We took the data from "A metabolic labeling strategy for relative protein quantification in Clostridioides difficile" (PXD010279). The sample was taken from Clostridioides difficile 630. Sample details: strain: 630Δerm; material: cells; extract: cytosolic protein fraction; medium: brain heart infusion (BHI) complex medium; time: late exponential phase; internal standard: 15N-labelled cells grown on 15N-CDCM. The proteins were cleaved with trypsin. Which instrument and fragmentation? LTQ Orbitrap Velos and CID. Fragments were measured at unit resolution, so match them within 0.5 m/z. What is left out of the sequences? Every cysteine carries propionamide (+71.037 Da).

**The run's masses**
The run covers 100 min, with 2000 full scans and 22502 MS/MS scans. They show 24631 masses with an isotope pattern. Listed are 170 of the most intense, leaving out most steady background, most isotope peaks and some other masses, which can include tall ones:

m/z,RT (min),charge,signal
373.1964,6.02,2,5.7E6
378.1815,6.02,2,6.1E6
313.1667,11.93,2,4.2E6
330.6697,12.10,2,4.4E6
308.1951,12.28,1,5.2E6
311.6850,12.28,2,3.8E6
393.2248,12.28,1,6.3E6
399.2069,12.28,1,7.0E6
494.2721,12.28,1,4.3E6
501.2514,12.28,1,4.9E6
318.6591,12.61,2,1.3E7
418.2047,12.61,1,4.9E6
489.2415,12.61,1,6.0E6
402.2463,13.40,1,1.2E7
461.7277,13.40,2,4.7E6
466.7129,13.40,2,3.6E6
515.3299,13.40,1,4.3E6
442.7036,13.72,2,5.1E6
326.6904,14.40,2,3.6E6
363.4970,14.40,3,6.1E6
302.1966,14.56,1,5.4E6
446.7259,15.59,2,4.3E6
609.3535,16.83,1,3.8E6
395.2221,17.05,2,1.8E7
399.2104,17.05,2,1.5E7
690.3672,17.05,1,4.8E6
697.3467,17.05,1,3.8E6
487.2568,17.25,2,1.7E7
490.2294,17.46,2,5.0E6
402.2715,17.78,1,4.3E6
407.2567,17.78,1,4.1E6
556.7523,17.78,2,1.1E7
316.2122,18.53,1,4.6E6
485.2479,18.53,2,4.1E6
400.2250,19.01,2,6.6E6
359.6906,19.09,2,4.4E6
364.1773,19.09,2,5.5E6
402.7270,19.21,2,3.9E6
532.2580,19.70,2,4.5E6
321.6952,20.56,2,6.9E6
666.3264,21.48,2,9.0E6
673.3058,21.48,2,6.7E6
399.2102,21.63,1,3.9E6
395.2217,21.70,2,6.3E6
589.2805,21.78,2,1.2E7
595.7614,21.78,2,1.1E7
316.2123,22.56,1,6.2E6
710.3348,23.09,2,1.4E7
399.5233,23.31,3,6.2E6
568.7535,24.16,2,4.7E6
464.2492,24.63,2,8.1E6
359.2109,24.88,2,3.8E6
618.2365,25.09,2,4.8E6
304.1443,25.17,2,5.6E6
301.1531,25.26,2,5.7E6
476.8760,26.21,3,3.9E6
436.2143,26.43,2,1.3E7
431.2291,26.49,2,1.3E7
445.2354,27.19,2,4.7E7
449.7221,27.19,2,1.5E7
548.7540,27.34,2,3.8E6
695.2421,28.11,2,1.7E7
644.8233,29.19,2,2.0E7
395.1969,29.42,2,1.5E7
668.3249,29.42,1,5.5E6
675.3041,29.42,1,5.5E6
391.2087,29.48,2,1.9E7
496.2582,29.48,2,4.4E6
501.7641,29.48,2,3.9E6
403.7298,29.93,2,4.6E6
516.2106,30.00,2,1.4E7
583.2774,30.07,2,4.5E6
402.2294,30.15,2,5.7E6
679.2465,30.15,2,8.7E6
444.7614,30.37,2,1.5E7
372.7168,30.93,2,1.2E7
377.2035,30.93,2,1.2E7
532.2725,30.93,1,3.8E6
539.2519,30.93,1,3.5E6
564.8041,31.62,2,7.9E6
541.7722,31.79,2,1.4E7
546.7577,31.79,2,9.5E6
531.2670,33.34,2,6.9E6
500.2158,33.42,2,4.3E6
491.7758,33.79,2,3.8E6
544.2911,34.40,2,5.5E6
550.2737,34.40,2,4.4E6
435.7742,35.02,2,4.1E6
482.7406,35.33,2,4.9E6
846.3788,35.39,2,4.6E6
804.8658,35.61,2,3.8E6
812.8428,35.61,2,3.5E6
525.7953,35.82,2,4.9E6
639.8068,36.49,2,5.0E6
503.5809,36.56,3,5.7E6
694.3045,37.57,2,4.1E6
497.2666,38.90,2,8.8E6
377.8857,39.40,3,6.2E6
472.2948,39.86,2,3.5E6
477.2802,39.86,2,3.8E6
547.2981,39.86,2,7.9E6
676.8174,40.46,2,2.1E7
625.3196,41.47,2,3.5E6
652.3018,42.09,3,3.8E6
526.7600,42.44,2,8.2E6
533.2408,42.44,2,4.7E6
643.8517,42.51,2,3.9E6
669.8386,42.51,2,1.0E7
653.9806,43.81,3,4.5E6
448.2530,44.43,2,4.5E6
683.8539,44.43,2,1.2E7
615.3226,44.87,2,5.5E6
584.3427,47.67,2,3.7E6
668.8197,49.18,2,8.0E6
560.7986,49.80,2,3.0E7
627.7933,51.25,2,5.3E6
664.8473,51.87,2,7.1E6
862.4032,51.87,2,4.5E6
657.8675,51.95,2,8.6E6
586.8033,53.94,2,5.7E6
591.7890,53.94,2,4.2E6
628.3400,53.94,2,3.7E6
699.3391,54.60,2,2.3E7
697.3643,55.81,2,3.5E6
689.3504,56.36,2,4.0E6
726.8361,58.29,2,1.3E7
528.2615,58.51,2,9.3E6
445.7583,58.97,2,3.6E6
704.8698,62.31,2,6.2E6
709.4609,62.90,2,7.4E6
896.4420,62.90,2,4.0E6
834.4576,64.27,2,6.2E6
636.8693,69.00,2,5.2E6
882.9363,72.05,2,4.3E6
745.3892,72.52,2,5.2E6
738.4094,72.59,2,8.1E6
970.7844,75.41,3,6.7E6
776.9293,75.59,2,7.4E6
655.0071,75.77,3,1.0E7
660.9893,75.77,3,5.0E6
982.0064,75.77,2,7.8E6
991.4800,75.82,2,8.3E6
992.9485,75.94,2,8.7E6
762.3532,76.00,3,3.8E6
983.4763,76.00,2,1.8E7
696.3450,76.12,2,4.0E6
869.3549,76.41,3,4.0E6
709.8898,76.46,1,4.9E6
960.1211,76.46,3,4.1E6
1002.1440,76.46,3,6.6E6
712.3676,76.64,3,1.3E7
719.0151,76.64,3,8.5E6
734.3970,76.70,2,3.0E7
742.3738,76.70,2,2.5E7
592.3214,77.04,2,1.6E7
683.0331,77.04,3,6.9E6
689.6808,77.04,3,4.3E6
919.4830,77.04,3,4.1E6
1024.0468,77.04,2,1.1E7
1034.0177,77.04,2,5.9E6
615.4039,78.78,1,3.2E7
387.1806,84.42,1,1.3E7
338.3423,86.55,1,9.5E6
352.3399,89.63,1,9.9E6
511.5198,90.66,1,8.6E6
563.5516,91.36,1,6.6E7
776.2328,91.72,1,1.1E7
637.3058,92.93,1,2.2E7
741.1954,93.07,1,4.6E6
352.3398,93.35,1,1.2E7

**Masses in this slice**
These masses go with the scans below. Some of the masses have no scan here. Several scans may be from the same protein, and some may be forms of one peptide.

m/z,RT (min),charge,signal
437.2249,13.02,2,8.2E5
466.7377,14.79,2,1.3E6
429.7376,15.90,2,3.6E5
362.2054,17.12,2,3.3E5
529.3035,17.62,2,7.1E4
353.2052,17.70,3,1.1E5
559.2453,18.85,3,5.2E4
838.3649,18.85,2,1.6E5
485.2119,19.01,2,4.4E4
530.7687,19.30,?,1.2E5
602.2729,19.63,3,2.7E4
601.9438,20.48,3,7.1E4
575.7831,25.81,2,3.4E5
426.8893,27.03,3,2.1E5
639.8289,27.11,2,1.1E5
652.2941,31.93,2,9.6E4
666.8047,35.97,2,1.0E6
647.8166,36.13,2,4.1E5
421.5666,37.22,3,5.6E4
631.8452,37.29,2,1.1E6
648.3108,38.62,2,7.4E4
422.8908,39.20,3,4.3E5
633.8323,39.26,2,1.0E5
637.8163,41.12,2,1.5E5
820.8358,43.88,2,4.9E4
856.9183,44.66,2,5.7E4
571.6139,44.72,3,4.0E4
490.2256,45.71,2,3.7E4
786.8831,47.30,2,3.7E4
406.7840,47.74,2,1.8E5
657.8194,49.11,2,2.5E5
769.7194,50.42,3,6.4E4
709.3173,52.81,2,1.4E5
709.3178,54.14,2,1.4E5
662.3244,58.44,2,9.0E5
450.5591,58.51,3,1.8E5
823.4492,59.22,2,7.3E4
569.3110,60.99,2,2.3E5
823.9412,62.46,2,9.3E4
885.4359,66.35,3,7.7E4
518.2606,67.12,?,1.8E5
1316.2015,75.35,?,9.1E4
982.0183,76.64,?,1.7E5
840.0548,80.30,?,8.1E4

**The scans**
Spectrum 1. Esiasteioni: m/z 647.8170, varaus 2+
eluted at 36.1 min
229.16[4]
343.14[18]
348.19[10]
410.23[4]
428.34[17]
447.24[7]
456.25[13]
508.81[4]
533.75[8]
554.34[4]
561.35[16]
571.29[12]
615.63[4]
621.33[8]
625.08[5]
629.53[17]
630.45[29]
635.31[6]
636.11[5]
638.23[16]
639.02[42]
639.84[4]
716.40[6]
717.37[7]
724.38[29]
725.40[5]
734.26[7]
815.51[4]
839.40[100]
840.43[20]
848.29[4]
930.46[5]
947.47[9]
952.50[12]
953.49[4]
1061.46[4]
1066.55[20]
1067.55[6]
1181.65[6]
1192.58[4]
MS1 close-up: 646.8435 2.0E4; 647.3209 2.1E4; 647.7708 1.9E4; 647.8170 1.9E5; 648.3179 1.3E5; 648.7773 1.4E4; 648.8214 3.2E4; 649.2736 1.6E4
Possible sequences:
#1 IDNIDYNVNSK | near certain
Source protein: Flagellar hook-associated protein 2 (fliD, Q18CX9)
Peak labels: 839.40 is y7+ | 639.02 is p-H2O++ | 724.38 is y6+ | 840.43 is y7+ iso1 | 1066.55 is y9+ | 343.14 is b3+ | 428.34 is a4+ | 561.35 is y5+ | 456.25 is b4+ | 571.29 is b5+ | 952.50 is y8+ | 348.19 is y3+ | 947.47 is b8+ | 533.75 is y9++ | 447.24 is y4+ | 734.26 is b6+ | 717.37 is b6-NH3+ | 716.40 is b6-H2O+ | 1067.55 is y9+ iso1 | 1181.65 is y10+ | 930.46 is b8-NH3+ | 725.40 is y6+ iso1 | 953.49 is y8+ iso1 | 229.16 is b2+ | 848.29 is b7+ | 554.34 is b5-NH3+ | 1061.46 is b9+

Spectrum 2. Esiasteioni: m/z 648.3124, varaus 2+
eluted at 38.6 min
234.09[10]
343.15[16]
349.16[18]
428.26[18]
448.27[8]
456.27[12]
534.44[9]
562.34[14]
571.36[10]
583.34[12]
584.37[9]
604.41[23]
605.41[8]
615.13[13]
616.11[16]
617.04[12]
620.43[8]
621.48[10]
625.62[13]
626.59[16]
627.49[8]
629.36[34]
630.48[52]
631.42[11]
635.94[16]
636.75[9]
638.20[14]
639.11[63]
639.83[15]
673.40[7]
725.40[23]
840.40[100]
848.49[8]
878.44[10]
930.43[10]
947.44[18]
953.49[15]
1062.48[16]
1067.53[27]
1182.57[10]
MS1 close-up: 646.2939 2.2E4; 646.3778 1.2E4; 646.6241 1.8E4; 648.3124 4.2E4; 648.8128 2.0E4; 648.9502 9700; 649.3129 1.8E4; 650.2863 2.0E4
Relative to scan 1, the neutral mass is about 0.99 Da heavier. Shared peaks include that scan's b3+, b4+, b5+, b7+ and b8+.
Possible sequences:
#1 IDNIDYNVN[+0.9840]SK | very likely
Source protein: Flagellar hook-associated protein 2 (fliD, Q18CX9)
Peak labels: 840.40 is y7+ | 639.11 is p-H2O++ | 1067.53 is y9+ | 725.40 is y6+ | 349.16 is y3+ | 428.26 is a4+ | 947.44 is b8+ | 343.15 is b3+ | 1062.48 is b9+ | 953.49 is y8+ | 562.34 is y5+ | 456.27 is b4+ | 571.36 is b5+ | 930.43 is b8-NH3+ | 1182.57 is y10+ | 234.09 is y2+ | 534.44 is y9++ | 448.27 is y4+ | 848.49 is b7+

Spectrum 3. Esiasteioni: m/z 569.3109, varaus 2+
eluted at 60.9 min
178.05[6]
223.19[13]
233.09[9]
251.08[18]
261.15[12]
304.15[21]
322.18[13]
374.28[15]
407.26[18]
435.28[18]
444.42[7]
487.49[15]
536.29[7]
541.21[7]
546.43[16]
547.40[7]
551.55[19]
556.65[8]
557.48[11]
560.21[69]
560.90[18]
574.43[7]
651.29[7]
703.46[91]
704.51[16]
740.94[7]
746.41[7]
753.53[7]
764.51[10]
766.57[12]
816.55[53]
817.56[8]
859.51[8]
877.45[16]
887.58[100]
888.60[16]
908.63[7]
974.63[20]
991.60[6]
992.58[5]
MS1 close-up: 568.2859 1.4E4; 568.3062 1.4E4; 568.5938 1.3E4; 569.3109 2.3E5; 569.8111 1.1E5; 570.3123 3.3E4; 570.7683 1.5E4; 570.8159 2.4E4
Possible sequences:
#1 YSALESLLNK | near certain
Source protein: Flagellar hook-associated protein 2 (fliD, Q18CX9)
Peak labels: 887.58 is y8+ | 703.46 is y6+ | 560.21 is p-H2O++ | 816.55 is y7+ | 304.15 is b3-H2O+ | 974.63 is y9+ | 407.26 is a4+ | 435.28 is b4+ | 251.08 is b2+ | 877.45 is b8+ | 888.60 is y8+ iso1 | 704.51 is y6+ iso1 | 374.28 is y3+ | 487.49 is y4+ | 322.18 is b3+ | 223.19 is a2+ | 261.15 is y2+ | 557.48 is y5-NH3+ | 764.51 is b7+ | 233.09 is b2-H2O+ | 859.51 is b8-H2O+ | 817.56 is y7+ iso1 | 746.41 is b7-H2O+ | 574.43 is y5+ | 651.29 is b6+ | 536.29 is a5+ | 444.42 is y8++ | 991.60 is b9+

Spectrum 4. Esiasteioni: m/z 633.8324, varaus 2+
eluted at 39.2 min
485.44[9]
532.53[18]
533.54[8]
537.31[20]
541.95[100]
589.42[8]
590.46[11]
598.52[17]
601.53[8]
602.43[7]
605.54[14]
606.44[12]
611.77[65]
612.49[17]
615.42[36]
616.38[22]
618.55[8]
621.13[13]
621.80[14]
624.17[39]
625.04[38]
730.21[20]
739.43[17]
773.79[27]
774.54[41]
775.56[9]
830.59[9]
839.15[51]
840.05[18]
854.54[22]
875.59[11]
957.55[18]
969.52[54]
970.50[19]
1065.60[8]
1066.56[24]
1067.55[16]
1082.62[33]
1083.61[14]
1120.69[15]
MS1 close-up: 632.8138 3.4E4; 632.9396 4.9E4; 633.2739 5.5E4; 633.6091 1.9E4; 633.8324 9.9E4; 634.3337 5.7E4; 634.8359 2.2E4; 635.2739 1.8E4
Possible sequences:
#1 ALIDDSDKVYK | near certain
Source protein: Flagellar hook-associated protein 2 (fliD, Q18CX9)
Peak labels: 541.95 is y9++ | 969.52 is y8+ | 615.42 is b6+ | 1082.62 is y9+ | 854.54 is y7+ | 537.31 is y4+ | 970.50 is y8+ iso1 | 957.55 is b9+ | 598.52 is y10++ | 739.43 is y6+ | 1120.69 is b10+ | 1083.61 is y9+ iso1 | 485.44 is y8++ | 1065.60 is y9-NH3+ | 589.42 is y10-H2O++

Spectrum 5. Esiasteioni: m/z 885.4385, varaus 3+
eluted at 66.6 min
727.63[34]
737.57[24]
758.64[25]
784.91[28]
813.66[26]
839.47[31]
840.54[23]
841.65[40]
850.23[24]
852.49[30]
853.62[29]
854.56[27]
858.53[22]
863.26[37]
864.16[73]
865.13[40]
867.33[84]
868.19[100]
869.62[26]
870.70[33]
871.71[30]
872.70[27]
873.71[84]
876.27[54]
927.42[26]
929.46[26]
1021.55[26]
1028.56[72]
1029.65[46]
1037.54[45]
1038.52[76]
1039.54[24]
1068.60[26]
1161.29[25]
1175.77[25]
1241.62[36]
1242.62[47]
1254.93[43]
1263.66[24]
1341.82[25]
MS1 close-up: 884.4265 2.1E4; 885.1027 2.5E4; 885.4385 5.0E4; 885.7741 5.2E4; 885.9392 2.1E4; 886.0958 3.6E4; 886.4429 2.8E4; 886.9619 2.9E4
Possible sequences:
#1 VIGNDSLAGQIASDNGITFTTDASGTK with an M+1 precursor | toss-up
Source protein: Flagellar hook-associated protein 2 (fliD, Q18CX9), if the peptide is right
Peak labels: 1038.52 is b21++ | 864.16 is b18++ | 1028.56 is y10+ | 1029.65 is y10+ iso1 | 813.66 is b17++ | 1068.60 is b11+ | 927.42 is y9+ | 1341.82 is b14+ | 850.23 is y17++

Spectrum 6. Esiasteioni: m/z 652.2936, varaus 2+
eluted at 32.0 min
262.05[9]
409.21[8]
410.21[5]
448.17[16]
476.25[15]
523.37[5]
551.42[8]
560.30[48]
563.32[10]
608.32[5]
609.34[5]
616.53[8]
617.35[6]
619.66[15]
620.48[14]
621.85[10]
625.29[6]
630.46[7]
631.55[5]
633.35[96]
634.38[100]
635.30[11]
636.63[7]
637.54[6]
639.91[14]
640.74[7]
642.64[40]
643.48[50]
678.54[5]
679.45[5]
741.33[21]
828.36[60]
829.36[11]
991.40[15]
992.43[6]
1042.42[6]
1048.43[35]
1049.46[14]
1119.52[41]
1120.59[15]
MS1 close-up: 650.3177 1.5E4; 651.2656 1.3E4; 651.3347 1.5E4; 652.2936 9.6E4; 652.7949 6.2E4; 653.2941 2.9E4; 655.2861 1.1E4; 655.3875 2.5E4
Possible sequences:
#1 ALAGYSSNYDDK | near certain
Source protein: Flagellar hook-associated protein 2 (fliD, Q18CX9)
Peak labels: 828.36 is y7+ | 643.48 is p-H2O++ | 560.30 is y10++ | 1119.52 is y10+ | 1048.43 is y9+ | 741.33 is y6+ | 448.17 is a5+ | 991.40 is y8+ | 476.25 is b5+ | 1120.59 is y10+ iso1 | 1049.46 is y9+ iso1 | 829.36 is y7+ iso1 | 563.32 is b6+ | 262.05 is y2+ | 551.42 is y10-H2O++ | 992.43 is y8+ iso1 | 1042.42 is b10+ | 523.37 is y4-NH3+

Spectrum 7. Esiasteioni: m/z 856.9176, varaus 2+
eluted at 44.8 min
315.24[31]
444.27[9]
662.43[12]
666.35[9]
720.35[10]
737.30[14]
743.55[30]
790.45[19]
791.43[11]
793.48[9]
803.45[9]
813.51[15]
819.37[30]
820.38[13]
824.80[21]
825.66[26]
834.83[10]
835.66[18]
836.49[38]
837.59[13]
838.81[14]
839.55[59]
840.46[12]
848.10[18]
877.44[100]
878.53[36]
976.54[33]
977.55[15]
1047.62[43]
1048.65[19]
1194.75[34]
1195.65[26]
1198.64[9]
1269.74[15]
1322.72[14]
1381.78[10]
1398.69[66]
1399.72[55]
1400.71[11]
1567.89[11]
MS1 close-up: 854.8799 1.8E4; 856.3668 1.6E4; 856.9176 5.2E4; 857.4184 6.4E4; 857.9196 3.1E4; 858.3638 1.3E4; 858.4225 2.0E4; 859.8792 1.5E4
Possible sequences:
#1 INYQFAVSQM[+15.9949]AEPAK | near certain
Source protein: Flagellar hook-associated protein 2 (fliD, Q18CX9)
Peak labels: 877.44 is y8+ | 1398.69 is b12+ | 1399.72 is b12+ iso1 | 1047.62 is y10+ | 836.49 is b7+ | 878.53 is y8+ iso1 | 1194.75 is y11+ | 976.54 is y9+ | 315.24 is y3+ | 743.55 is y13++ | 819.37 is b7-NH3+ | 1195.65 is y11+ iso1 | 790.45 is y7+ | 1048.65 is y10+ iso1 | 848.10 is p-H2O++ | 977.55 is y9+ iso1 | 1269.74 is b11+ | 737.30 is b6+ | 1322.72 is y12+ | 837.59 is b7+ iso1 | 820.38 is b7-NH3+ iso1 | 662.43 is y6+ | 791.43 is y7+ iso1 | 720.35 is b6-NH3+ | 666.35 is b5+ | 444.27 is y4+ | 1198.64 is b10+

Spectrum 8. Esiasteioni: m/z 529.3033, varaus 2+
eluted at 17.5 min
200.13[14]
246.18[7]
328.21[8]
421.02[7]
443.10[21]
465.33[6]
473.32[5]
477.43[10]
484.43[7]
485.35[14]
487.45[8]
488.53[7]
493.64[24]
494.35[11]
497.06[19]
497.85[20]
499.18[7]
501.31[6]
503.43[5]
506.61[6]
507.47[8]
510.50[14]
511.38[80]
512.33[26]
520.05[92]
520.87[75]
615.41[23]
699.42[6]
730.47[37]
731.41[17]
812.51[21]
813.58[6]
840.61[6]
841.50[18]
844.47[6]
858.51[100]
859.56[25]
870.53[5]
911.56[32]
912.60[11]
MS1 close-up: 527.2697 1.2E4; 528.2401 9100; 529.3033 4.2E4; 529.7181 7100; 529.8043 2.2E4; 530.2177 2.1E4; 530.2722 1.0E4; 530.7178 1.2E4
Possible sequences:
#1 AKQDQQIVK | near certain
Source protein: Flagellar hook-associated protein 2 (fliD, Q18CX9)
Peak labels: 858.51 is y7+ | 520.05 is p-H2O++ | 730.47 is y6+ | 911.56 is b8+ | 859.56 is y7+ iso1 | 615.41 is y5+ | 812.51 is b7+ | 841.50 is y7-NH3+ | 731.41 is y6+ iso1 | 200.13 is b2+ | 912.60 is b8+ iso1 | 487.45 is y4+ | 328.21 is b3+ | 246.18 is y2+ | 813.58 is b7+ iso1 | 840.61 is y7-H2O+ | 699.42 is b6+

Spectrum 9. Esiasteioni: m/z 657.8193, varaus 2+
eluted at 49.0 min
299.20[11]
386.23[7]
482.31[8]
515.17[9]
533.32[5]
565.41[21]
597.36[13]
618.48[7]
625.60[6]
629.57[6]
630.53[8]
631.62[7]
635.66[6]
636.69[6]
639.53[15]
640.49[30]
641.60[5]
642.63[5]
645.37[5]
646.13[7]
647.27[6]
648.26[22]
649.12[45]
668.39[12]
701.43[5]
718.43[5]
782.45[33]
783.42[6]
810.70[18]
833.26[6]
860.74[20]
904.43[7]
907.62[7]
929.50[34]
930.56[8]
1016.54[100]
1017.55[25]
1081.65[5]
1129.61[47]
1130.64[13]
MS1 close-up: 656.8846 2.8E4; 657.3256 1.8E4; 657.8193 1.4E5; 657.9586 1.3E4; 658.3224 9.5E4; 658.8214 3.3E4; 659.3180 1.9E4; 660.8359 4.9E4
Possible sequences:
#1 GQISFNADTFSK | near certain
Source protein: Flagellar hook-associated protein 2 (fliD, Q18CX9)
Peak labels: 1016.54 is y9+ | 1129.61 is y10+ | 649.12 is p-H2O++ | 929.50 is y8+ | 782.45 is y7+ | 1017.55 is y9+ iso1 | 565.41 is y10++ | 597.36 is y5+ | 1130.64 is y10+ iso1 | 668.39 is y6+ | 299.20 is b3+ | 515.17 is b5-H2O+ | 930.56 is y8+ iso1 | 482.31 is y4+ | 386.23 is b4+ | 629.57 is y11++ | 783.42 is y7+ iso1 | 701.43 is b7-NH3+ | 718.43 is b7+ | 1081.65 is b10+ | 533.32 is b5+

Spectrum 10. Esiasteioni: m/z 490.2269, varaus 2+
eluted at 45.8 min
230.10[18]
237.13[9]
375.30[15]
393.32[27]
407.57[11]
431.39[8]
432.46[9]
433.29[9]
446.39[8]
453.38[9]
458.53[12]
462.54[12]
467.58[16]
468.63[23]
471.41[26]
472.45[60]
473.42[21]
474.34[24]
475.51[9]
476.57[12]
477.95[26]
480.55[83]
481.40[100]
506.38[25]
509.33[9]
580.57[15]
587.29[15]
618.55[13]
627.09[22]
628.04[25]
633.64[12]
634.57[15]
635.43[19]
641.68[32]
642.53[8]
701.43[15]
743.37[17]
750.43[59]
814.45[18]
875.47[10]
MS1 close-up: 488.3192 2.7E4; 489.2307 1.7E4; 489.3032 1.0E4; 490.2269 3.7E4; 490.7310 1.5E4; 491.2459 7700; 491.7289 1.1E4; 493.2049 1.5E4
Possible sequences:
#1 NDDELRAF | near certain
Source protein: Flagellar hook-associated protein 2 (fliD, Q18CX9)
Peak labels: 481.40 is p-H2O++ | 750.43 is y6+ | 393.32 is y3+ | 506.38 is y4+ | 474.34 is b4+ | 635.43 is y5+ | 814.45 is b7+ | 230.10 is b2+ | 743.37 is b6+ | 375.30 is y3-H2O+ | 587.29 is b5+ | 237.13 is y2+ | 475.51 is b4+ iso1

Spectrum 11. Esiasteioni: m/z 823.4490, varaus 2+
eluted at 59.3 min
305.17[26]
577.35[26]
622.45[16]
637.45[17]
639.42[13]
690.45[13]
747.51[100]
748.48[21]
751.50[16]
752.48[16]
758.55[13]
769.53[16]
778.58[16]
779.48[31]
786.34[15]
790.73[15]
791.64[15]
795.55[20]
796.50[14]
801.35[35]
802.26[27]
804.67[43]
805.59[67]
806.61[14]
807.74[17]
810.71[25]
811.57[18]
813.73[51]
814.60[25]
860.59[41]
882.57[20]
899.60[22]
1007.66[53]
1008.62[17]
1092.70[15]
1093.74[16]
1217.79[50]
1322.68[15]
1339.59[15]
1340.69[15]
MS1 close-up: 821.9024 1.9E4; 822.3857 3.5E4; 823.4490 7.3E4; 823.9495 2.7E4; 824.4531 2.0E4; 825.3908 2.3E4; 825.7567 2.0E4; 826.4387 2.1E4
Possible sequences:
#1 LSNNPIFIGITGTNGK | very likely
Source protein: UDP-N-acetylmuramoylalanine--D-glutamate ligase (murD, Q182Y7)
Peak labels: 747.51 is y8+ | 1007.66 is y10+ | 1217.79 is y12+ | 860.59 is y9+ | 577.35 is y6+ | 899.60 is b8+ | 748.48 is y8+ iso1 | 882.57 is b8-NH3+ | 1008.62 is y10+ iso1 | 769.53 is b7-NH3+ | 622.45 is b6-NH3+ | 690.45 is y7+ | 758.55 is a7+ | 639.42 is b6+

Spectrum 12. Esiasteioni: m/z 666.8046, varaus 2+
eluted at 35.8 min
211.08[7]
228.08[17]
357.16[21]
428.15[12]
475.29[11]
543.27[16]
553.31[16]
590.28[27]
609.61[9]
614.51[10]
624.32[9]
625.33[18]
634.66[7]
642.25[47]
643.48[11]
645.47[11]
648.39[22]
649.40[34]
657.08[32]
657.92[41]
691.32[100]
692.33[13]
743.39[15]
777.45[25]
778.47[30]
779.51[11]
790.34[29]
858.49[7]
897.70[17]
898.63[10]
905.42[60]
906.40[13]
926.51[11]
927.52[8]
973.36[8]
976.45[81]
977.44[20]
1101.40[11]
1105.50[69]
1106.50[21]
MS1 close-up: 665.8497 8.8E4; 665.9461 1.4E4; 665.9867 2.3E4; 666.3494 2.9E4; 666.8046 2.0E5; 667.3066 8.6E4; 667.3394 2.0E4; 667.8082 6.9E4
Possible sequences:
#1 NLEADVTDDQGR | near certain
Source protein: Flagellar hook-associated protein 2 (fliD, Q18CX9)
Peak labels: 691.32 is y6+ | 976.45 is y9+ | 1105.50 is y10+ | 905.42 is y8+ | 642.25 is b6+ | 657.92 is p-H2O++ | 790.34 is y7+ | 590.28 is y5+ | 357.16 is b3+ | 1106.50 is y10+ iso1 | 977.44 is y9+ iso1 | 625.33 is b6-NH3+ | 228.08 is b2+ | 543.27 is b5+ | 553.31 is y10++ | 743.39 is b7+ | 906.40 is y8+ iso1 | 692.33 is y6+ iso1 | 428.15 is b4+ | 475.29 is y4+ | 1101.40 is b10+ | 624.32 is b6-H2O+ | 973.36 is b9+ | 858.49 is b8+ | 211.08 is b2-NH3+

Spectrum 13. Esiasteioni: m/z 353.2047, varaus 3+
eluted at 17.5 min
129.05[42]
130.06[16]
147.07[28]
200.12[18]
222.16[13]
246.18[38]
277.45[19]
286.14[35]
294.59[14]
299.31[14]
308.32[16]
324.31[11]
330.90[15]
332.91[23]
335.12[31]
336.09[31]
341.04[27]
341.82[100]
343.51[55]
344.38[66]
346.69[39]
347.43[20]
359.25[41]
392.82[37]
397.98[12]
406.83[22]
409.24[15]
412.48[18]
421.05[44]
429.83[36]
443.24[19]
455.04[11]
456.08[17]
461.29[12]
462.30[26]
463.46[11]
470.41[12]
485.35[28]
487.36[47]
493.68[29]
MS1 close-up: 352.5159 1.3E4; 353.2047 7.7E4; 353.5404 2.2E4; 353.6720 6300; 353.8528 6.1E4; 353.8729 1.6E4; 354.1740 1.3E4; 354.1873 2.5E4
Same neutral mass as scan 8, at another charge and at about the same time. Recurring here: that scan's b2+, y2+ and y4+.
Possible sequences:
#1 AKQDQQIVK | near certain
Source protein: Flagellar hook-associated protein 2 (fliD, Q18CX9)
Peak labels: 487.36 is y4+ | 129.05 is y1-H2O+ | 359.25 is y3+ | 246.18 is y2+ | 429.83 is y7++ | 286.14 is b5++ | 147.07 is y1+ | 406.83 is b7++ | 347.43 is p-H2O+++ | 443.24 is b4+ | 200.12 is b2+ | 308.32 is y5++ | 222.16 is b4++

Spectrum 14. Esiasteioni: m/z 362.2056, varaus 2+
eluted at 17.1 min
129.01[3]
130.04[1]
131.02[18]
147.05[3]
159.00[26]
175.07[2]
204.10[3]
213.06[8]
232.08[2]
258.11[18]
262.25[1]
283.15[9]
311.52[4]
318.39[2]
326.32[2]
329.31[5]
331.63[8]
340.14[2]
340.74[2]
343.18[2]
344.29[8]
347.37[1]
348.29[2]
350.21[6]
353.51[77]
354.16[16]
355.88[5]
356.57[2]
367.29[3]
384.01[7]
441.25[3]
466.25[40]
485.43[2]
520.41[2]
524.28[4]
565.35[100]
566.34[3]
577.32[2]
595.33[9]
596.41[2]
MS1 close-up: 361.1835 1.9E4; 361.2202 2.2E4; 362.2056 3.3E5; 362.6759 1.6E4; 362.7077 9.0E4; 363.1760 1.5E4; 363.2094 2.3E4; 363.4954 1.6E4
Possible sequences:
#1 SAVVYGK | near certain
Source protein: Flagellar hook-associated protein 2 (fliD, Q18CX9)
Peak labels: 565.35 is y5+ | 353.51 is p-H2O++ | 466.25 is y4+ | 159.00 is b2+ | 131.02 is a2+ | 258.11 is b3+ | 354.16 is p-NH3++ | 283.15 is y5++ | 350.21 is y3-NH3+ | 129.01 is y1-H2O+ | 204.10 is y2+ | 566.34 is y5+ iso1 | 147.05 is y1+ | 367.29 is y3+ | 577.32 is b6+

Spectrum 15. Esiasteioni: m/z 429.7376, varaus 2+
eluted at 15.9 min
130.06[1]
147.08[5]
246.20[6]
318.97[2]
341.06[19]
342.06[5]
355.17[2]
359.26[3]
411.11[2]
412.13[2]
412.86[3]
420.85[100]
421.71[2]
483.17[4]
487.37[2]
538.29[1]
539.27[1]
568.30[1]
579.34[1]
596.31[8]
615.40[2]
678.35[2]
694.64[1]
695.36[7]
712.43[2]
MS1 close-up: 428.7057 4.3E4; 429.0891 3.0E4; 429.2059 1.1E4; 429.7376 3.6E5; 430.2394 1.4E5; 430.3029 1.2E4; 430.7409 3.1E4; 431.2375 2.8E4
Relative to scan 13, the neutral mass is about 199.13 Da lighter. The peaks in common include that scan's y1+, y2+, y3+ and y4+.
Possible sequences:
#1 QDQQIVK | near certain
Source protein: Flagellar hook-associated protein 2 (fliD, Q18CX9)
Peak labels: 420.85 is p-H2O++ | 596.31 is b5-NH3+ | 695.36 is b6-NH3+ | 246.20 is y2+ | 147.08 is y1+ | 483.17 is b4-NH3+ | 359.26 is y3+ | 355.17 is b3-NH3+ | 487.37 is y4+

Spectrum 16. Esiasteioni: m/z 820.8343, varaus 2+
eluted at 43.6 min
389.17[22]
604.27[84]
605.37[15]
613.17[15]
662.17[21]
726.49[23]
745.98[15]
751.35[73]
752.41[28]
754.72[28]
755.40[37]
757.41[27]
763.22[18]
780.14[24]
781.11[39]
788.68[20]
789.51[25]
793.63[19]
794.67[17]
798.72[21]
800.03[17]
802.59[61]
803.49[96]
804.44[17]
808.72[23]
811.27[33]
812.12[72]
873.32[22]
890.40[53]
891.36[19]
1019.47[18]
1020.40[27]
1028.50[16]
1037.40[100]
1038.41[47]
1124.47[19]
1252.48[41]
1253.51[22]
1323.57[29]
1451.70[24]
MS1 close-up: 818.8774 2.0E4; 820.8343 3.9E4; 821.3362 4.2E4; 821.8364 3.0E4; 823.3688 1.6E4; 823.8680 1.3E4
Possible sequences:
#1 YSSQM[+15.9949]NYFSQAQGN | near certain
Source protein: Flagellar hook-associated protein 2 (fliD, Q18CX9)
Peak labels: 1037.40 is b8+ | 604.27 is y6+ | 751.35 is y7+ | 812.12 is p-H2O++ | 890.40 is b7+ | 1038.41 is b8+ iso1 | 1252.48 is b10+ | 1323.57 is b11+ | 752.41 is y7+ iso1 | 1020.40 is b8-NH3+ | 1451.70 is b12+ | 873.32 is b7-NH3+ | 389.17 is y4+ | 1253.51 is b10+ iso1 | 1124.47 is b9+ | 891.36 is b7+ iso1 | 1019.47 is b8-H2O+ | 1028.50 is y9+ | 605.37 is y6+ iso1 | 613.17 is b5+

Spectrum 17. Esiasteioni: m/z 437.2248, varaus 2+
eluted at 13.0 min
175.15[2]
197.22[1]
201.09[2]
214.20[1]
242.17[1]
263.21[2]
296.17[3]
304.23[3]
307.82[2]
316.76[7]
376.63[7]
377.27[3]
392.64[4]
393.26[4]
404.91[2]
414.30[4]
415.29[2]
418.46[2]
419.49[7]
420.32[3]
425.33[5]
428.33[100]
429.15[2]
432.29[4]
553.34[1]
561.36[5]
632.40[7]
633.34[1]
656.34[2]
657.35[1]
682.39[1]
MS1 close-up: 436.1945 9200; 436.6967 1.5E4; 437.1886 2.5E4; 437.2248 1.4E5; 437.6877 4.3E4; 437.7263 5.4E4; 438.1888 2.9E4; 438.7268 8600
Possible sequences:
#1 QIAEQER | near certain
Source protein: Flagellar hook-associated protein 2 (fliD, Q18CX9)
Peak labels: 428.33 is p-H2O++ | 632.40 is y5+ | 316.76 is y5++ | 561.36 is y4+ | 425.33 is b4-NH3+ | 432.29 is y3+ | 296.17 is b3-NH3+ | 304.23 is y2+ | 175.15 is y1+ | 633.34 is y5+ iso1

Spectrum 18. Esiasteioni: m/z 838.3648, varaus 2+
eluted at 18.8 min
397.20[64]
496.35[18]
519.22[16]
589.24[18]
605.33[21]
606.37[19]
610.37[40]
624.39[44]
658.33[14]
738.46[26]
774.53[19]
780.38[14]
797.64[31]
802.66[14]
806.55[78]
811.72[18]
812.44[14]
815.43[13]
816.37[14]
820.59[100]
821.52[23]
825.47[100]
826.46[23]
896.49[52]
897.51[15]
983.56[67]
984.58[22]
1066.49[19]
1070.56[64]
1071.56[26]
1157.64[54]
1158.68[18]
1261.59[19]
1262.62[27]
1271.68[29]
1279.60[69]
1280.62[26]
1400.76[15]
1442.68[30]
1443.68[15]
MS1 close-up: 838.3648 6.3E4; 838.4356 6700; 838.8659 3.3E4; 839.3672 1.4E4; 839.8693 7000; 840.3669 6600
Possible sequences:
#1 AGM[+15.9949]ENSSSASQNVYSK | near certain
Source protein: Flagellar hook-associated protein 2 (fliD, Q18CX9)
Peak labels: 825.47 is y7+ | 1279.60 is b13+ | 983.56 is y9+ | 1070.56 is y10+ | 397.20 is y3+ | 1157.64 is y11+ | 896.49 is y8+ | 610.37 is y5+ | 1442.68 is b14+ | 1271.68 is y12+ | 1262.62 is b13-NH3+ | 1280.62 is b13+ iso1 | 738.46 is y6+ | 1071.56 is y10+ iso1 | 826.46 is y7+ iso1 | 984.58 is y9+ iso1 | 774.53 is y14++ | 1261.59 is b13-H2O+ | 1066.49 is b11+ | 496.35 is y4+ | 1158.68 is y11+ iso1 | 589.24 is b6-NH3+ | 519.22 is b5+ | 1400.76 is y13+ | 897.51 is y8+ iso1 | 1443.68 is b14+ iso1 | 780.38 is b8+

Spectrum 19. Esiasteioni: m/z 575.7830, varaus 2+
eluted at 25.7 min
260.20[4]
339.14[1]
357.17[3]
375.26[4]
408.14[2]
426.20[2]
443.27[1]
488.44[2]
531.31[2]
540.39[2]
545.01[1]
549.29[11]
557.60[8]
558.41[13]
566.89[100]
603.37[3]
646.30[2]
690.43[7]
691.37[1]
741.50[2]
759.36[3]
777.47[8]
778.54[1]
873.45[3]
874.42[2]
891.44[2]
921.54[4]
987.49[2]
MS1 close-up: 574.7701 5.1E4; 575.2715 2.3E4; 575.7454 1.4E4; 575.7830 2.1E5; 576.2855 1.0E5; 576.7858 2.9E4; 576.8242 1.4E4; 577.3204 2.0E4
Possible sequences:
#1 QTGSSSDIDLK | near certain
Source protein: Flagellar hook-associated protein 2 (fliD, Q18CX9)
Peak labels: 566.89 is p-H2O++ | 777.47 is y7+ | 690.43 is y6+ | 921.54 is y9+ | 375.26 is y3+ | 260.20 is y2+ | 873.45 is b9-H2O+ | 603.37 is y5+ | 357.17 is b4-NH3+ | 987.49 is b10-NH3+ | 488.44 is y4+ | 646.30 is b7-NH3+ | 531.31 is b6-NH3+ | 891.44 is b9+ | 778.54 is y7+ iso1 | 443.27 is b5-H2O+ | 691.37 is y6+ iso1

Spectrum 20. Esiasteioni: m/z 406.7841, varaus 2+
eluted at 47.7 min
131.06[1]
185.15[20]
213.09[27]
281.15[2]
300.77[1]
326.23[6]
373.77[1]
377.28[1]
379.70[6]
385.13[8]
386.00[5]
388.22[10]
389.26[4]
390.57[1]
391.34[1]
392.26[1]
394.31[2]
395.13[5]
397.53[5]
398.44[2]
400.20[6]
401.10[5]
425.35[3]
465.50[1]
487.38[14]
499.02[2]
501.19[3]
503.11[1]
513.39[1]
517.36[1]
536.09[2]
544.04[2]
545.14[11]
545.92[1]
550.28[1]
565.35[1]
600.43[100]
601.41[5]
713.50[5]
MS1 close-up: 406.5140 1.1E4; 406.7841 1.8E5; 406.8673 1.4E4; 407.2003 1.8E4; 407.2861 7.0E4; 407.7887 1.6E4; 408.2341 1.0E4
Possible sequences:
#1 VLLVGLAK | near certain
Source protein: UDP-N-acetylmuramoylalanine--D-glutamate ligase (murD, Q182Y7)
Peak labels: 600.43 is y6+ | 213.09 is b2+ | 185.15 is a2+ | 487.38 is y5+ | 388.22 is y4+ | 326.23 is b3+ | 713.50 is y7+ | 601.41 is y6+ iso1 | 389.26 is y4+ iso1 | 425.35 is b4+

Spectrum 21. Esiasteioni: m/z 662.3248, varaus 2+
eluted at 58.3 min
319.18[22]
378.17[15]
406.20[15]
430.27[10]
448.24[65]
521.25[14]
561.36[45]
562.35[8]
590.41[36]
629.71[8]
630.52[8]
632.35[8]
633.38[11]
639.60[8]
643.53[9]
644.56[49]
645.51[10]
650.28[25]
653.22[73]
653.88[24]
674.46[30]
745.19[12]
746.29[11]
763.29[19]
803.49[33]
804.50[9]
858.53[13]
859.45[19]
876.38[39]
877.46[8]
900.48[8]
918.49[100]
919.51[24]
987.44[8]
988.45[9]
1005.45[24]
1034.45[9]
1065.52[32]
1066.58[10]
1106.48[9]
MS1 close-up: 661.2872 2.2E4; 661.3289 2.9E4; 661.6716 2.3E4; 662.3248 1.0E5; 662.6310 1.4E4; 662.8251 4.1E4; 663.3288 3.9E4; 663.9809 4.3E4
Possible sequences:
#1 GSNFDELLETAK | near certain
Source protein: UDP-N-acetylmuramoylalanine--D-glutamate ligase (murD, Q182Y7)
Peak labels: 918.49 is y8+ | 653.22 is p-H2O++ | 448.24 is y4+ | 561.36 is y5+ | 876.38 is b8+ | 590.41 is y10++ | 803.49 is y7+ | 1065.52 is y9+ | 674.46 is y6+ | 650.28 is b6+ | 919.51 is y8+ iso1 | 1005.45 is b9+ | 319.18 is y3+ | 763.29 is b7+ | 859.45 is b8-NH3+ | 406.20 is b4+ | 378.17 is a4+ | 521.25 is b5+ | 430.27 is y4-H2O+ | 1066.58 is y9+ iso1 | 804.50 is y7+ iso1 | 1106.48 is b10+ | 988.45 is b9-NH3+ | 900.48 is y8-H2O+ | 877.46 is b8+ iso1 | 987.44 is b9-H2O+ | 562.35 is y5+ iso1

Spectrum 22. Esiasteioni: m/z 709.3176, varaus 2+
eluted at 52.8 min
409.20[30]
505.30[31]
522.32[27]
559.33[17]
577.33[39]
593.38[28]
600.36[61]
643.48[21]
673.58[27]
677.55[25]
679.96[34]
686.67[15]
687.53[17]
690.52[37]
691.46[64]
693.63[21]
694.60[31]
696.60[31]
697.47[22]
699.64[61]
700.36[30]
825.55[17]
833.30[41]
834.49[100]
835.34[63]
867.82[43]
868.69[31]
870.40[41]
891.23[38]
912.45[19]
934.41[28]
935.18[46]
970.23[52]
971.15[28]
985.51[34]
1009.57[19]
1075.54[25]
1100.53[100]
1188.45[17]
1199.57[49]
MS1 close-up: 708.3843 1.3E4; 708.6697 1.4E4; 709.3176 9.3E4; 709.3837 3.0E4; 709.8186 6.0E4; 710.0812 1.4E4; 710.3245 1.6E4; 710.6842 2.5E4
Possible sequences:
#1 AFVDDYNALM[+15.9949]DK | near certain
Source protein: Flagellar hook-associated protein 2 (fliD, Q18CX9)
Peak labels: 1100.53 is y9+ | 600.36 is y10++ | 1199.57 is y10+ | 870.40 is y7+ | 985.51 is y8+ | 409.20 is y3+ | 700.36 is p-H2O++ | 593.38 is y5+ | 522.32 is y4+ | 1009.57 is b9+

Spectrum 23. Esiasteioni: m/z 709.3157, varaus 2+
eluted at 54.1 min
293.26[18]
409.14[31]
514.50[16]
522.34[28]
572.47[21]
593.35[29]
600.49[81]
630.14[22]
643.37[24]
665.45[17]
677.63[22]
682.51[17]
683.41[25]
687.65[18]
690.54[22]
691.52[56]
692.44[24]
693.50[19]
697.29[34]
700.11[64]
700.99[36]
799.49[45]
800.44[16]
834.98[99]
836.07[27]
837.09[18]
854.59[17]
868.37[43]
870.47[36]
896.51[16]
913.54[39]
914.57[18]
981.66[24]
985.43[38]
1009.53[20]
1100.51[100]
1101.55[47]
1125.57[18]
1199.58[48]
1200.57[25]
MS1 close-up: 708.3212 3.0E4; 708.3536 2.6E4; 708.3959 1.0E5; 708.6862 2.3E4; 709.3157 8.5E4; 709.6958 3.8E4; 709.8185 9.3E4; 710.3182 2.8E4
The same precursor as scan 22. Shared peaks include scan 22's y3+, y4+, y5+, y7+, y8+, y9+, y10+ and y10++.
Possible sequences:
#1 AFVDDYNALM[+15.9949]DK | near certain
Source protein: Flagellar hook-associated protein 2 (fliD, Q18CX9)
Peak labels: 1100.51 is y9+ | 600.49 is y10++ | 700.11 is p-H2O++ | 1199.58 is y10+ | 1101.55 is y9+ iso1 | 985.43 is y8+ | 870.47 is y7+ | 409.14 is y3+ | 593.35 is y5+ | 522.34 is y4+ | 1200.57 is y10+ iso1 | 1009.53 is b9+ | 896.51 is b8+

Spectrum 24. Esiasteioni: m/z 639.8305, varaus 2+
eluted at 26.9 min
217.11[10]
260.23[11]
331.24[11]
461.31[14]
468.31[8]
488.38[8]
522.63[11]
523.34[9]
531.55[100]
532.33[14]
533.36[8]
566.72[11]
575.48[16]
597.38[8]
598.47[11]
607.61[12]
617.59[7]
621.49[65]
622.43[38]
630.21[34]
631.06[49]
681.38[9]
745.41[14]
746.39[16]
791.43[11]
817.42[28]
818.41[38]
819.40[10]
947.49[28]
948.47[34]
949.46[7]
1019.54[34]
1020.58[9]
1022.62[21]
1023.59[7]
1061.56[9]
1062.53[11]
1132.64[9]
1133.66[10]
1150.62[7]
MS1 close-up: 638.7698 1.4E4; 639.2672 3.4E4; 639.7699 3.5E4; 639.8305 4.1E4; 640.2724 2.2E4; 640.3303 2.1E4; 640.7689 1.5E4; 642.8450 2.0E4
Compared with scan 19, the neutral mass is about 128.10 Da heavier. The peaks in common include that scan's y2+ and y4+. Moved by the same mass: that scan's b9+ to 1019.54 (b10+ here).
Possible sequences:
#1 KQTGSSSDIDLK | near certain
Source protein: Flagellar hook-associated protein 2 (fliD, Q18CX9)
Peak labels: 631.06 is p-H2O++ | 1019.54 is b10+ | 1022.62 is y10+ | 461.31 is y9++ | 260.23 is y2+ | 791.43 is b8+ | 1133.66 is y11-NH3+ | 1020.58 is b10+ iso1 | 1132.64 is b11+ | 488.38 is y4+ | 1150.62 is y11+ | 1023.59 is y10+ iso1

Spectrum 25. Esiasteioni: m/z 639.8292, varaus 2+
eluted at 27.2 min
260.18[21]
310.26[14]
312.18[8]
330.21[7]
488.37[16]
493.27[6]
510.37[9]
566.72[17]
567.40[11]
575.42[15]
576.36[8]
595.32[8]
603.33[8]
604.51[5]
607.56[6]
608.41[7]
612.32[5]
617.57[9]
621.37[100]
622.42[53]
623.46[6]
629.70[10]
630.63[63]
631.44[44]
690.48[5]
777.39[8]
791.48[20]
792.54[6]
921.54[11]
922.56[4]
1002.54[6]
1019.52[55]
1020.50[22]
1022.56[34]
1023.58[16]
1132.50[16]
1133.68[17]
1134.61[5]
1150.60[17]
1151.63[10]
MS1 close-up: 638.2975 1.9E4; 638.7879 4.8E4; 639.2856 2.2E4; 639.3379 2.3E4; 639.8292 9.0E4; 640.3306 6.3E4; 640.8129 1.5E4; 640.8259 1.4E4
The same precursor as scan 24 and at about the same time. Recurring here: scan 24's b8+, b10+, b11+, y2+, y4+, y10+ and y11+.
Possible sequences:
#1 KQTGSSSDIDLK | near certain
Source protein: Flagellar hook-associated protein 2 (fliD, Q18CX9)
Peak labels: 630.63 is p-H2O++ | 1019.52 is b10+ | 1022.56 is y10+ | 1020.50 is b10+ iso1 | 260.18 is y2+ | 791.48 is b8+ | 1133.68 is y11-NH3+ | 1150.60 is y11+ | 488.37 is y4+ | 1132.50 is b11+ | 1023.58 is y10+ iso1 | 921.54 is y9+ | 1151.63 is y11+ iso1 | 510.37 is b10++ | 777.39 is y7+ | 603.33 is y5+ | 330.21 is a3+ | 792.54 is b8+ iso1 | 1002.54 is b10-NH3+ | 1134.61 is y11-NH3+ iso1 | 690.48 is y6+ | 922.56 is y9+ iso1

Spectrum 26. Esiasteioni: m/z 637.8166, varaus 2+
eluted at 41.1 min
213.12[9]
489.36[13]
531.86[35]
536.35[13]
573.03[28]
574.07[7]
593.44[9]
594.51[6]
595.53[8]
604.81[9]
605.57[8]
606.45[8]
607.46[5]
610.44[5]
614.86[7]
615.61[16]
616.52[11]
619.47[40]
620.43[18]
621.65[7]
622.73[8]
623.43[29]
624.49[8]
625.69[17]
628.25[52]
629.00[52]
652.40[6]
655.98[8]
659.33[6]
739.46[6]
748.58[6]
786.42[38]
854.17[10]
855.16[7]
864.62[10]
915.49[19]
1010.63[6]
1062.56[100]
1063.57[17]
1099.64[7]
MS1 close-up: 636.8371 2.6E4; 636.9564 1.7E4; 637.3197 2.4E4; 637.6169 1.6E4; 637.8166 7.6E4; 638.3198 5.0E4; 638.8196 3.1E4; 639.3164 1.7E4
Possible sequences:
#1 IVFEYSGSSASK | very likely
Source protein: Flagellar hook-associated protein 2 (fliD, Q18CX9)
Peak labels: 1062.56 is y10+ | 629.00 is p-H2O++ | 786.42 is y8+ | 531.86 is y10++ | 623.43 is y7+ | 915.49 is y9+ | 1063.57 is y10+ iso1 | 536.35 is y6+ | 489.36 is b4+ | 213.12 is b2+ | 739.46 is b6+ | 652.40 is b5+

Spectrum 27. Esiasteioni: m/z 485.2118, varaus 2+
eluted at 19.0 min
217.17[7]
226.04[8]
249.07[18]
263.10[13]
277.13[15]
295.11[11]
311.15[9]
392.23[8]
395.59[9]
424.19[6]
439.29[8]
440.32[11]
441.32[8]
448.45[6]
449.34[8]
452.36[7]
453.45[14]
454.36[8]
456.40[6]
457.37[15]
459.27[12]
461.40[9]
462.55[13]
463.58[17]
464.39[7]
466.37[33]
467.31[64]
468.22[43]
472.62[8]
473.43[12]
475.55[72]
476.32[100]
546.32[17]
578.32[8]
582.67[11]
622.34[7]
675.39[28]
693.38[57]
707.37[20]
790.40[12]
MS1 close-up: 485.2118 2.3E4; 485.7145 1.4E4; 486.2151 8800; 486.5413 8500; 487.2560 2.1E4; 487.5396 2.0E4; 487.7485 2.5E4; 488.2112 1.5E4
Possible sequences: unassigned

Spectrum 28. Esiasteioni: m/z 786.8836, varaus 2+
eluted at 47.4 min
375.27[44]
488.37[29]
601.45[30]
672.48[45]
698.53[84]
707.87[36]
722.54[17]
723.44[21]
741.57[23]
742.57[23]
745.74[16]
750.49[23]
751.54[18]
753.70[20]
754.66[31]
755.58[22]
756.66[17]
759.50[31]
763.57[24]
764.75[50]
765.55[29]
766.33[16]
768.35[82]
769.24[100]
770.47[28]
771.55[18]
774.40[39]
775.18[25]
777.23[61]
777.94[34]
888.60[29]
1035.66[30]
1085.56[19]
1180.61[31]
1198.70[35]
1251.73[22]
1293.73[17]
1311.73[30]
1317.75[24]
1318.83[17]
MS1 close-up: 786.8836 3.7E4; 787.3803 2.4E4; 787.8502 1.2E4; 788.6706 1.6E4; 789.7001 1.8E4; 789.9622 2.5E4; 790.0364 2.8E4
Possible sequences:
#1 ASYSEM[+15.9949]TGELIISR | near certain
Source protein: Flagellar hook-associated protein 2 (fliD, Q18CX9)
Peak labels: 768.35 is b7-H2O+ | 375.27 is y3+ | 707.87 is y12++ | 1198.70 is b11+ | 777.94 is p-H2O++ | 1180.61 is b11-H2O+ | 1035.66 is y9+ | 601.45 is y5+ | 1311.73 is b12+ | 488.37 is y4+ | 888.60 is y8+ | 742.57 is y13-H2O++ | 1251.73 is y11+ | 1085.56 is b10+ | 1293.73 is b12-H2O+

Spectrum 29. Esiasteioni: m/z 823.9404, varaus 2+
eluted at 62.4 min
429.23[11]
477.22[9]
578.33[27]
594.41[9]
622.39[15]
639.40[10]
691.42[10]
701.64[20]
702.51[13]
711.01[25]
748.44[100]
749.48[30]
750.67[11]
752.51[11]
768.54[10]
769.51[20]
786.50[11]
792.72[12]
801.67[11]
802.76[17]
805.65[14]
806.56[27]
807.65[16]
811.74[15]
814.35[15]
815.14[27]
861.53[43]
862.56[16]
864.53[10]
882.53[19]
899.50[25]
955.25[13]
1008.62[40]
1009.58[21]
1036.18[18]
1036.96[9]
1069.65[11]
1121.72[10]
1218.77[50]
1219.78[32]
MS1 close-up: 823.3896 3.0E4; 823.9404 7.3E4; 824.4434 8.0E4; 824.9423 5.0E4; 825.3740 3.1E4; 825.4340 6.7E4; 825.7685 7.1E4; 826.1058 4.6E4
Possible sequences:
#1 LSNNPIFIGITGTN[+0.9840]GK | very likely
Source protein: UDP-N-acetylmuramoylalanine--D-glutamate ligase (murD, Q182Y7)
Peak labels: 748.44 is y8+ | 1218.77 is y12+ | 861.53 is y9+ | 1008.62 is y10+ | 1219.78 is y12+ iso1 | 749.48 is y8+ iso1 | 815.14 is p-H2O++ | 578.33 is y6+ | 899.50 is b8+ | 1009.58 is y10+ iso1 | 769.51 is b7-NH3+ | 882.53 is b8-NH3+ | 862.56 is y9+ iso1 | 622.39 is b6-NH3+ | 786.50 is b7+ | 1069.65 is b10+ | 429.23 is b4+ | 768.54 is b7-H2O+ | 639.40 is b6+ | 691.42 is y7+ | 1121.72 is y11+ | 477.22 is y5+

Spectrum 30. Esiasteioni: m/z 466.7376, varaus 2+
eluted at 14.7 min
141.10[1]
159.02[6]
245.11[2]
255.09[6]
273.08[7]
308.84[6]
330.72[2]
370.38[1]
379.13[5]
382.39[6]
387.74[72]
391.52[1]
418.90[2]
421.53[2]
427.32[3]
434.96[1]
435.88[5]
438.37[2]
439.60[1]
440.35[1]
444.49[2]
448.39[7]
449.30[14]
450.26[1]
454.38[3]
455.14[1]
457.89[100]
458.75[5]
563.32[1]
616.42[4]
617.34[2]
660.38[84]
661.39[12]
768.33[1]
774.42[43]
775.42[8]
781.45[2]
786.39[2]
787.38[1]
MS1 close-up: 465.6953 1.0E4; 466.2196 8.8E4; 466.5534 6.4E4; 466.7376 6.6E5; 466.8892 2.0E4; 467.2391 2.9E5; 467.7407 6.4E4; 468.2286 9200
Possible sequences:
#1 GTNPDSTIK | near certain
Source protein: UDP-N-acetylmuramoylalanine--D-glutamate ligase (murD, Q182Y7)
Peak labels: 457.89 is p-H2O++ | 660.38 is y6+ | 387.74 is y7++ | 774.42 is y7+ | 661.39 is y6+ iso1 | 775.42 is y7+ iso1 | 273.08 is b3+ | 448.39 is y4+ | 159.02 is b2+ | 255.09 is b3-H2O+ | 786.39 is b8+ | 787.38 is b8+ iso1

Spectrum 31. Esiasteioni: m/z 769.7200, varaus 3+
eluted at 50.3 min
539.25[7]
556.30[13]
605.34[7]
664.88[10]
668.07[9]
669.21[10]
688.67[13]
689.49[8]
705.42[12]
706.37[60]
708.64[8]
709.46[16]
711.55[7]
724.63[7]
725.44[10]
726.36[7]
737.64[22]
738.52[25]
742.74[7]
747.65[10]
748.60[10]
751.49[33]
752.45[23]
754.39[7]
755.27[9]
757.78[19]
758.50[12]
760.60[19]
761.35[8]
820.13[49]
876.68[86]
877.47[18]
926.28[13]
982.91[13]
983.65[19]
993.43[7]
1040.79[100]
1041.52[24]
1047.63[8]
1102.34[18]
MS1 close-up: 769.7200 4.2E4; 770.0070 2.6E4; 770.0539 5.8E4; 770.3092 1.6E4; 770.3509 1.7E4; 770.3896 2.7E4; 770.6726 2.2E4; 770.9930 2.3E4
Possible sequences:
#1 NLDNVIYVNDSKGTNPDSTIK | very likely
Source protein: UDP-N-acetylmuramoylalanine--D-glutamate ligase (murD, Q182Y7)
Peak labels: 1040.79 is y19++ | 876.68 is y16++ | 820.13 is y15++ | 738.52 is y14++ | 926.28 is y17++ | 556.30 is b5+ | 688.67 is b12++ or y13++ | 982.91 is y18++ | 758.50 is b14-H2O++ | 669.21 is b6+ | 539.25 is b5-NH3+

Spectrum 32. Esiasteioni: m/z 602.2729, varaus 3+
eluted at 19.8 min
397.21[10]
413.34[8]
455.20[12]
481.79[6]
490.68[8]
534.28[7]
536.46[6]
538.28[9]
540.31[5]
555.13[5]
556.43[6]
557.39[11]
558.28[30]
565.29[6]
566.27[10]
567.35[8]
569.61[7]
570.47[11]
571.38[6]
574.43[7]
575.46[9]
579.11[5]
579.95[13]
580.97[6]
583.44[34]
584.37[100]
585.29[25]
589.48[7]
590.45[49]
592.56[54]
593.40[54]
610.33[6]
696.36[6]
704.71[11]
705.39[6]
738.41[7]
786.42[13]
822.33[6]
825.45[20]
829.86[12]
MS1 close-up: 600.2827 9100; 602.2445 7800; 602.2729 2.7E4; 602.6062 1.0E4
Relative to scan 18, this peptide measures about 129.08 Da heavier. Shared peaks include scan 18's y3+, y5+, y6+ and y7+.
Possible sequences:
#1 KAGM[+15.9949]EN[+0.9840]SSSASQNVYSK | very likely
Source protein: Flagellar hook-associated protein 2 (fliD, Q18CX9)
Peak labels: 825.45 is y7+ | 786.42 is b15++ | 455.20 is b9++ | 829.86 is b16++ or y16-H2O++ | 704.71 is b14++ | 570.47 is y11-H2O++ | 397.21 is y3+ | 413.34 is y7++ | 490.68 is b10++ | 738.41 is y6+ | 534.28 is b11++ | 610.33 is y5+ | 822.33 is b8+

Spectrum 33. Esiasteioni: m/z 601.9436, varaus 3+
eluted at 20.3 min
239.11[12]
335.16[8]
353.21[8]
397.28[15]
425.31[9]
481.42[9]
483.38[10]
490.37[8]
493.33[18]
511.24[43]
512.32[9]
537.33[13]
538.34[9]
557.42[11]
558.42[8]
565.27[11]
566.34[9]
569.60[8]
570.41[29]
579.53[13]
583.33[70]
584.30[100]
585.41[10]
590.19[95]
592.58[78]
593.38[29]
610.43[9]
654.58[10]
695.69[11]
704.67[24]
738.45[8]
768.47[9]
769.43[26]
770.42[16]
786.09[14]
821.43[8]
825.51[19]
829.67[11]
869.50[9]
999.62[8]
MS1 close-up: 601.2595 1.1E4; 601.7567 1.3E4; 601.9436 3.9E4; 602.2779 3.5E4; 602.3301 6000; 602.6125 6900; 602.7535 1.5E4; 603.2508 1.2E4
Relative to scan 32, the neutral mass is about 0.99 Da lighter. The peaks in common include scan 32's b10++, b14++, b15++, y3+, y5+, y6+ and y7+.
Possible sequences:
#1 KAGM[+15.9949]ENSSSASQNVYSK | near certain
Source protein: Flagellar hook-associated protein 2 (fliD, Q18CX9)
Peak labels: 570.41 is y11-H2O++ | 704.67 is b14++ | 825.51 is y7+ | 397.28 is y3+ | 786.09 is b15++ | 579.53 is y11++ | 239.11 is b3-H2O+ | 829.67 is b16++ or y16-H2O++ | 483.38 is y9-H2O++ | 610.43 is y5+ | 481.42 is b10-H2O++ | 821.43 is b8+ | 738.45 is y6+ | 490.37 is b10++

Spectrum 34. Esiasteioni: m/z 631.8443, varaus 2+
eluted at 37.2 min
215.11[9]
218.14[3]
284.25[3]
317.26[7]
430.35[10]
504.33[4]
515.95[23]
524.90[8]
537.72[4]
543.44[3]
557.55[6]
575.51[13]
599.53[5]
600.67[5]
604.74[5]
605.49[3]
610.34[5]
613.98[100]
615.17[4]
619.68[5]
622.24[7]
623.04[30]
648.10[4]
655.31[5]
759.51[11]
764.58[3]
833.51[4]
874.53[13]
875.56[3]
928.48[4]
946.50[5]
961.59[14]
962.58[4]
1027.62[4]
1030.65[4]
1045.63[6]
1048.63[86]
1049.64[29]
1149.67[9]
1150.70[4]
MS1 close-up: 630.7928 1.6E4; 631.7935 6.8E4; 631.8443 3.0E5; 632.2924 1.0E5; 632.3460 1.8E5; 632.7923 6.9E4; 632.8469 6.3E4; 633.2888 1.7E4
Possible sequences:
#1 ITSSDESIIVAK | near certain
Source protein: Flagellar hook-associated protein 2 (fliD, Q18CX9)
Peak labels: 1048.63 is y10+ | 623.04 is p-H2O++ | 1049.64 is y10+ iso1 | 515.95 is y10-H2O++ | 961.59 is y9+ | 874.53 is y8+ | 575.51 is y11++ | 759.51 is y7+ | 430.35 is y4+ | 1149.67 is y11+ | 215.11 is b2+ | 524.90 is y10++ | 317.26 is y3+ | 1045.63 is b10+ | 946.50 is b9+ | 1150.70 is y11+ iso1 | 1030.65 is y10-H2O+ | 962.58 is y9+ iso1 | 833.51 is b8+ | 504.33 is b5+ | 928.48 is b9-H2O+ | 1027.62 is b10-H2O+ | 218.14 is y2+ | 284.25 is b3-H2O+ | 875.56 is y8+ iso1 | 543.44 is y5+

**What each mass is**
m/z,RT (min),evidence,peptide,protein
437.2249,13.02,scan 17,QIAEQER,fliD
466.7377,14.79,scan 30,GTNPDSTIK,murD
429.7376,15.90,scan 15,QDQQIVK,fliD
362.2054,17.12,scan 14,SAVVYGK,fliD
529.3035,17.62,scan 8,AKQDQQIVK,fliD
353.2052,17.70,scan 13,AKQDQQIVK,fliD
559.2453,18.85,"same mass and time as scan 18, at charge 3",AGM[+15.9949]ENSSSASQNVYSK,fliD
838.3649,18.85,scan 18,AGM[+15.9949]ENSSSASQNVYSK,fliD
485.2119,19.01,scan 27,unlabelled,-
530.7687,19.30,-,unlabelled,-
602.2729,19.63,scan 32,KAGM[+15.9949]EN[+0.9840]SSSASQNVYSK,fliD
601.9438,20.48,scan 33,KAGM[+15.9949]ENSSSASQNVYSK,fliD
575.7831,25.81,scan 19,QTGSSSDIDLK,fliD
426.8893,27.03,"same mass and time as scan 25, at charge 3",KQTGSSSDIDLK,fliD
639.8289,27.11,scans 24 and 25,KQTGSSSDIDLK,fliD
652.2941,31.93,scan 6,ALAGYSSNYDDK,fliD
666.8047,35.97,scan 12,NLEADVTDDQGR,fliD
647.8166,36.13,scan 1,IDNIDYNVNSK,fliD
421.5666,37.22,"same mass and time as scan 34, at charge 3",ITSSDESIIVAK,fliD
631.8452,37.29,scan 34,ITSSDESIIVAK,fliD
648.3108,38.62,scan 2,IDNIDYNVN[+0.9840]SK,fliD
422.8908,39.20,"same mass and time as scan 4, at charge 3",ALIDDSDKVYK,fliD
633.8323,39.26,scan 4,ALIDDSDKVYK,fliD
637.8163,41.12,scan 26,IVFEYSGSSASK,fliD
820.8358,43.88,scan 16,YSSQM[+15.9949]NYFSQAQGN,fliD
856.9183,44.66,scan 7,INYQFAVSQM[+15.9949]AEPAK,fliD
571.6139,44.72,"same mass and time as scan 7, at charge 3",INYQFAVSQM[+15.9949]AEPAK,fliD
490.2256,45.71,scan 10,NDDELRAF,fliD
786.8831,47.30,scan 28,ASYSEM[+15.9949]TGELIISR,fliD
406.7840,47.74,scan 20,VLLVGLAK,murD
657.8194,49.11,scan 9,GQISFNADTFSK,fliD
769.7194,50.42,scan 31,NLDNVIYVNDSKGTNPDSTIK,murD
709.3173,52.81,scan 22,AFVDDYNALM[+15.9949]DK,fliD
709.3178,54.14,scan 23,AFVDDYNALM[+15.9949]DK,fliD
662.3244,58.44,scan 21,GSNFDELLETAK,murD
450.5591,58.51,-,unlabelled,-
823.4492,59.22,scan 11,LSNNPIFIGITGTNGK,murD
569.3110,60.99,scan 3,YSALESLLNK,fliD
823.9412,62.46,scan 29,LSNNPIFIGITGTN[+0.9840]GK,murD
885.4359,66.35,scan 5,VIGNDSLAGQIASDNGITFTTDASGTK with an M+1 precursor (uncertain),"fliD, if the peptide is right"
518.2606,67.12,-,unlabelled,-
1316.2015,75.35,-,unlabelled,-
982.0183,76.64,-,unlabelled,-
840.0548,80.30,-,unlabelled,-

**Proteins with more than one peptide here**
- Scans 1, 2, 3, 4, 6, 7, 8, 9, 10, 12, 13, 14, 15, 16, 17, 18, 19, 22, 23, 24, 25, 26, 28, 32, 33 and 34: 21 peptides of Flagellar hook-associated protein 2 (fliD, Q18CX9). These scans cover residues 36-44, 84-95, 103-117, 175-200, 228-246, 259-269, 289-300, 343-350, 383-417, 426-437, 441-464 and 484-507 of its 507 residues. Scan 5 may belong here too.
- Scans 11, 20, 21, 29, 30 and 31: 5 peptides of UDP-N-acetylmuramoylalanine--D-glutamate ligase (murD, Q182Y7). These scans cover residues 8-15, 105-120, 320-340 and 359-370 of its 451 residues.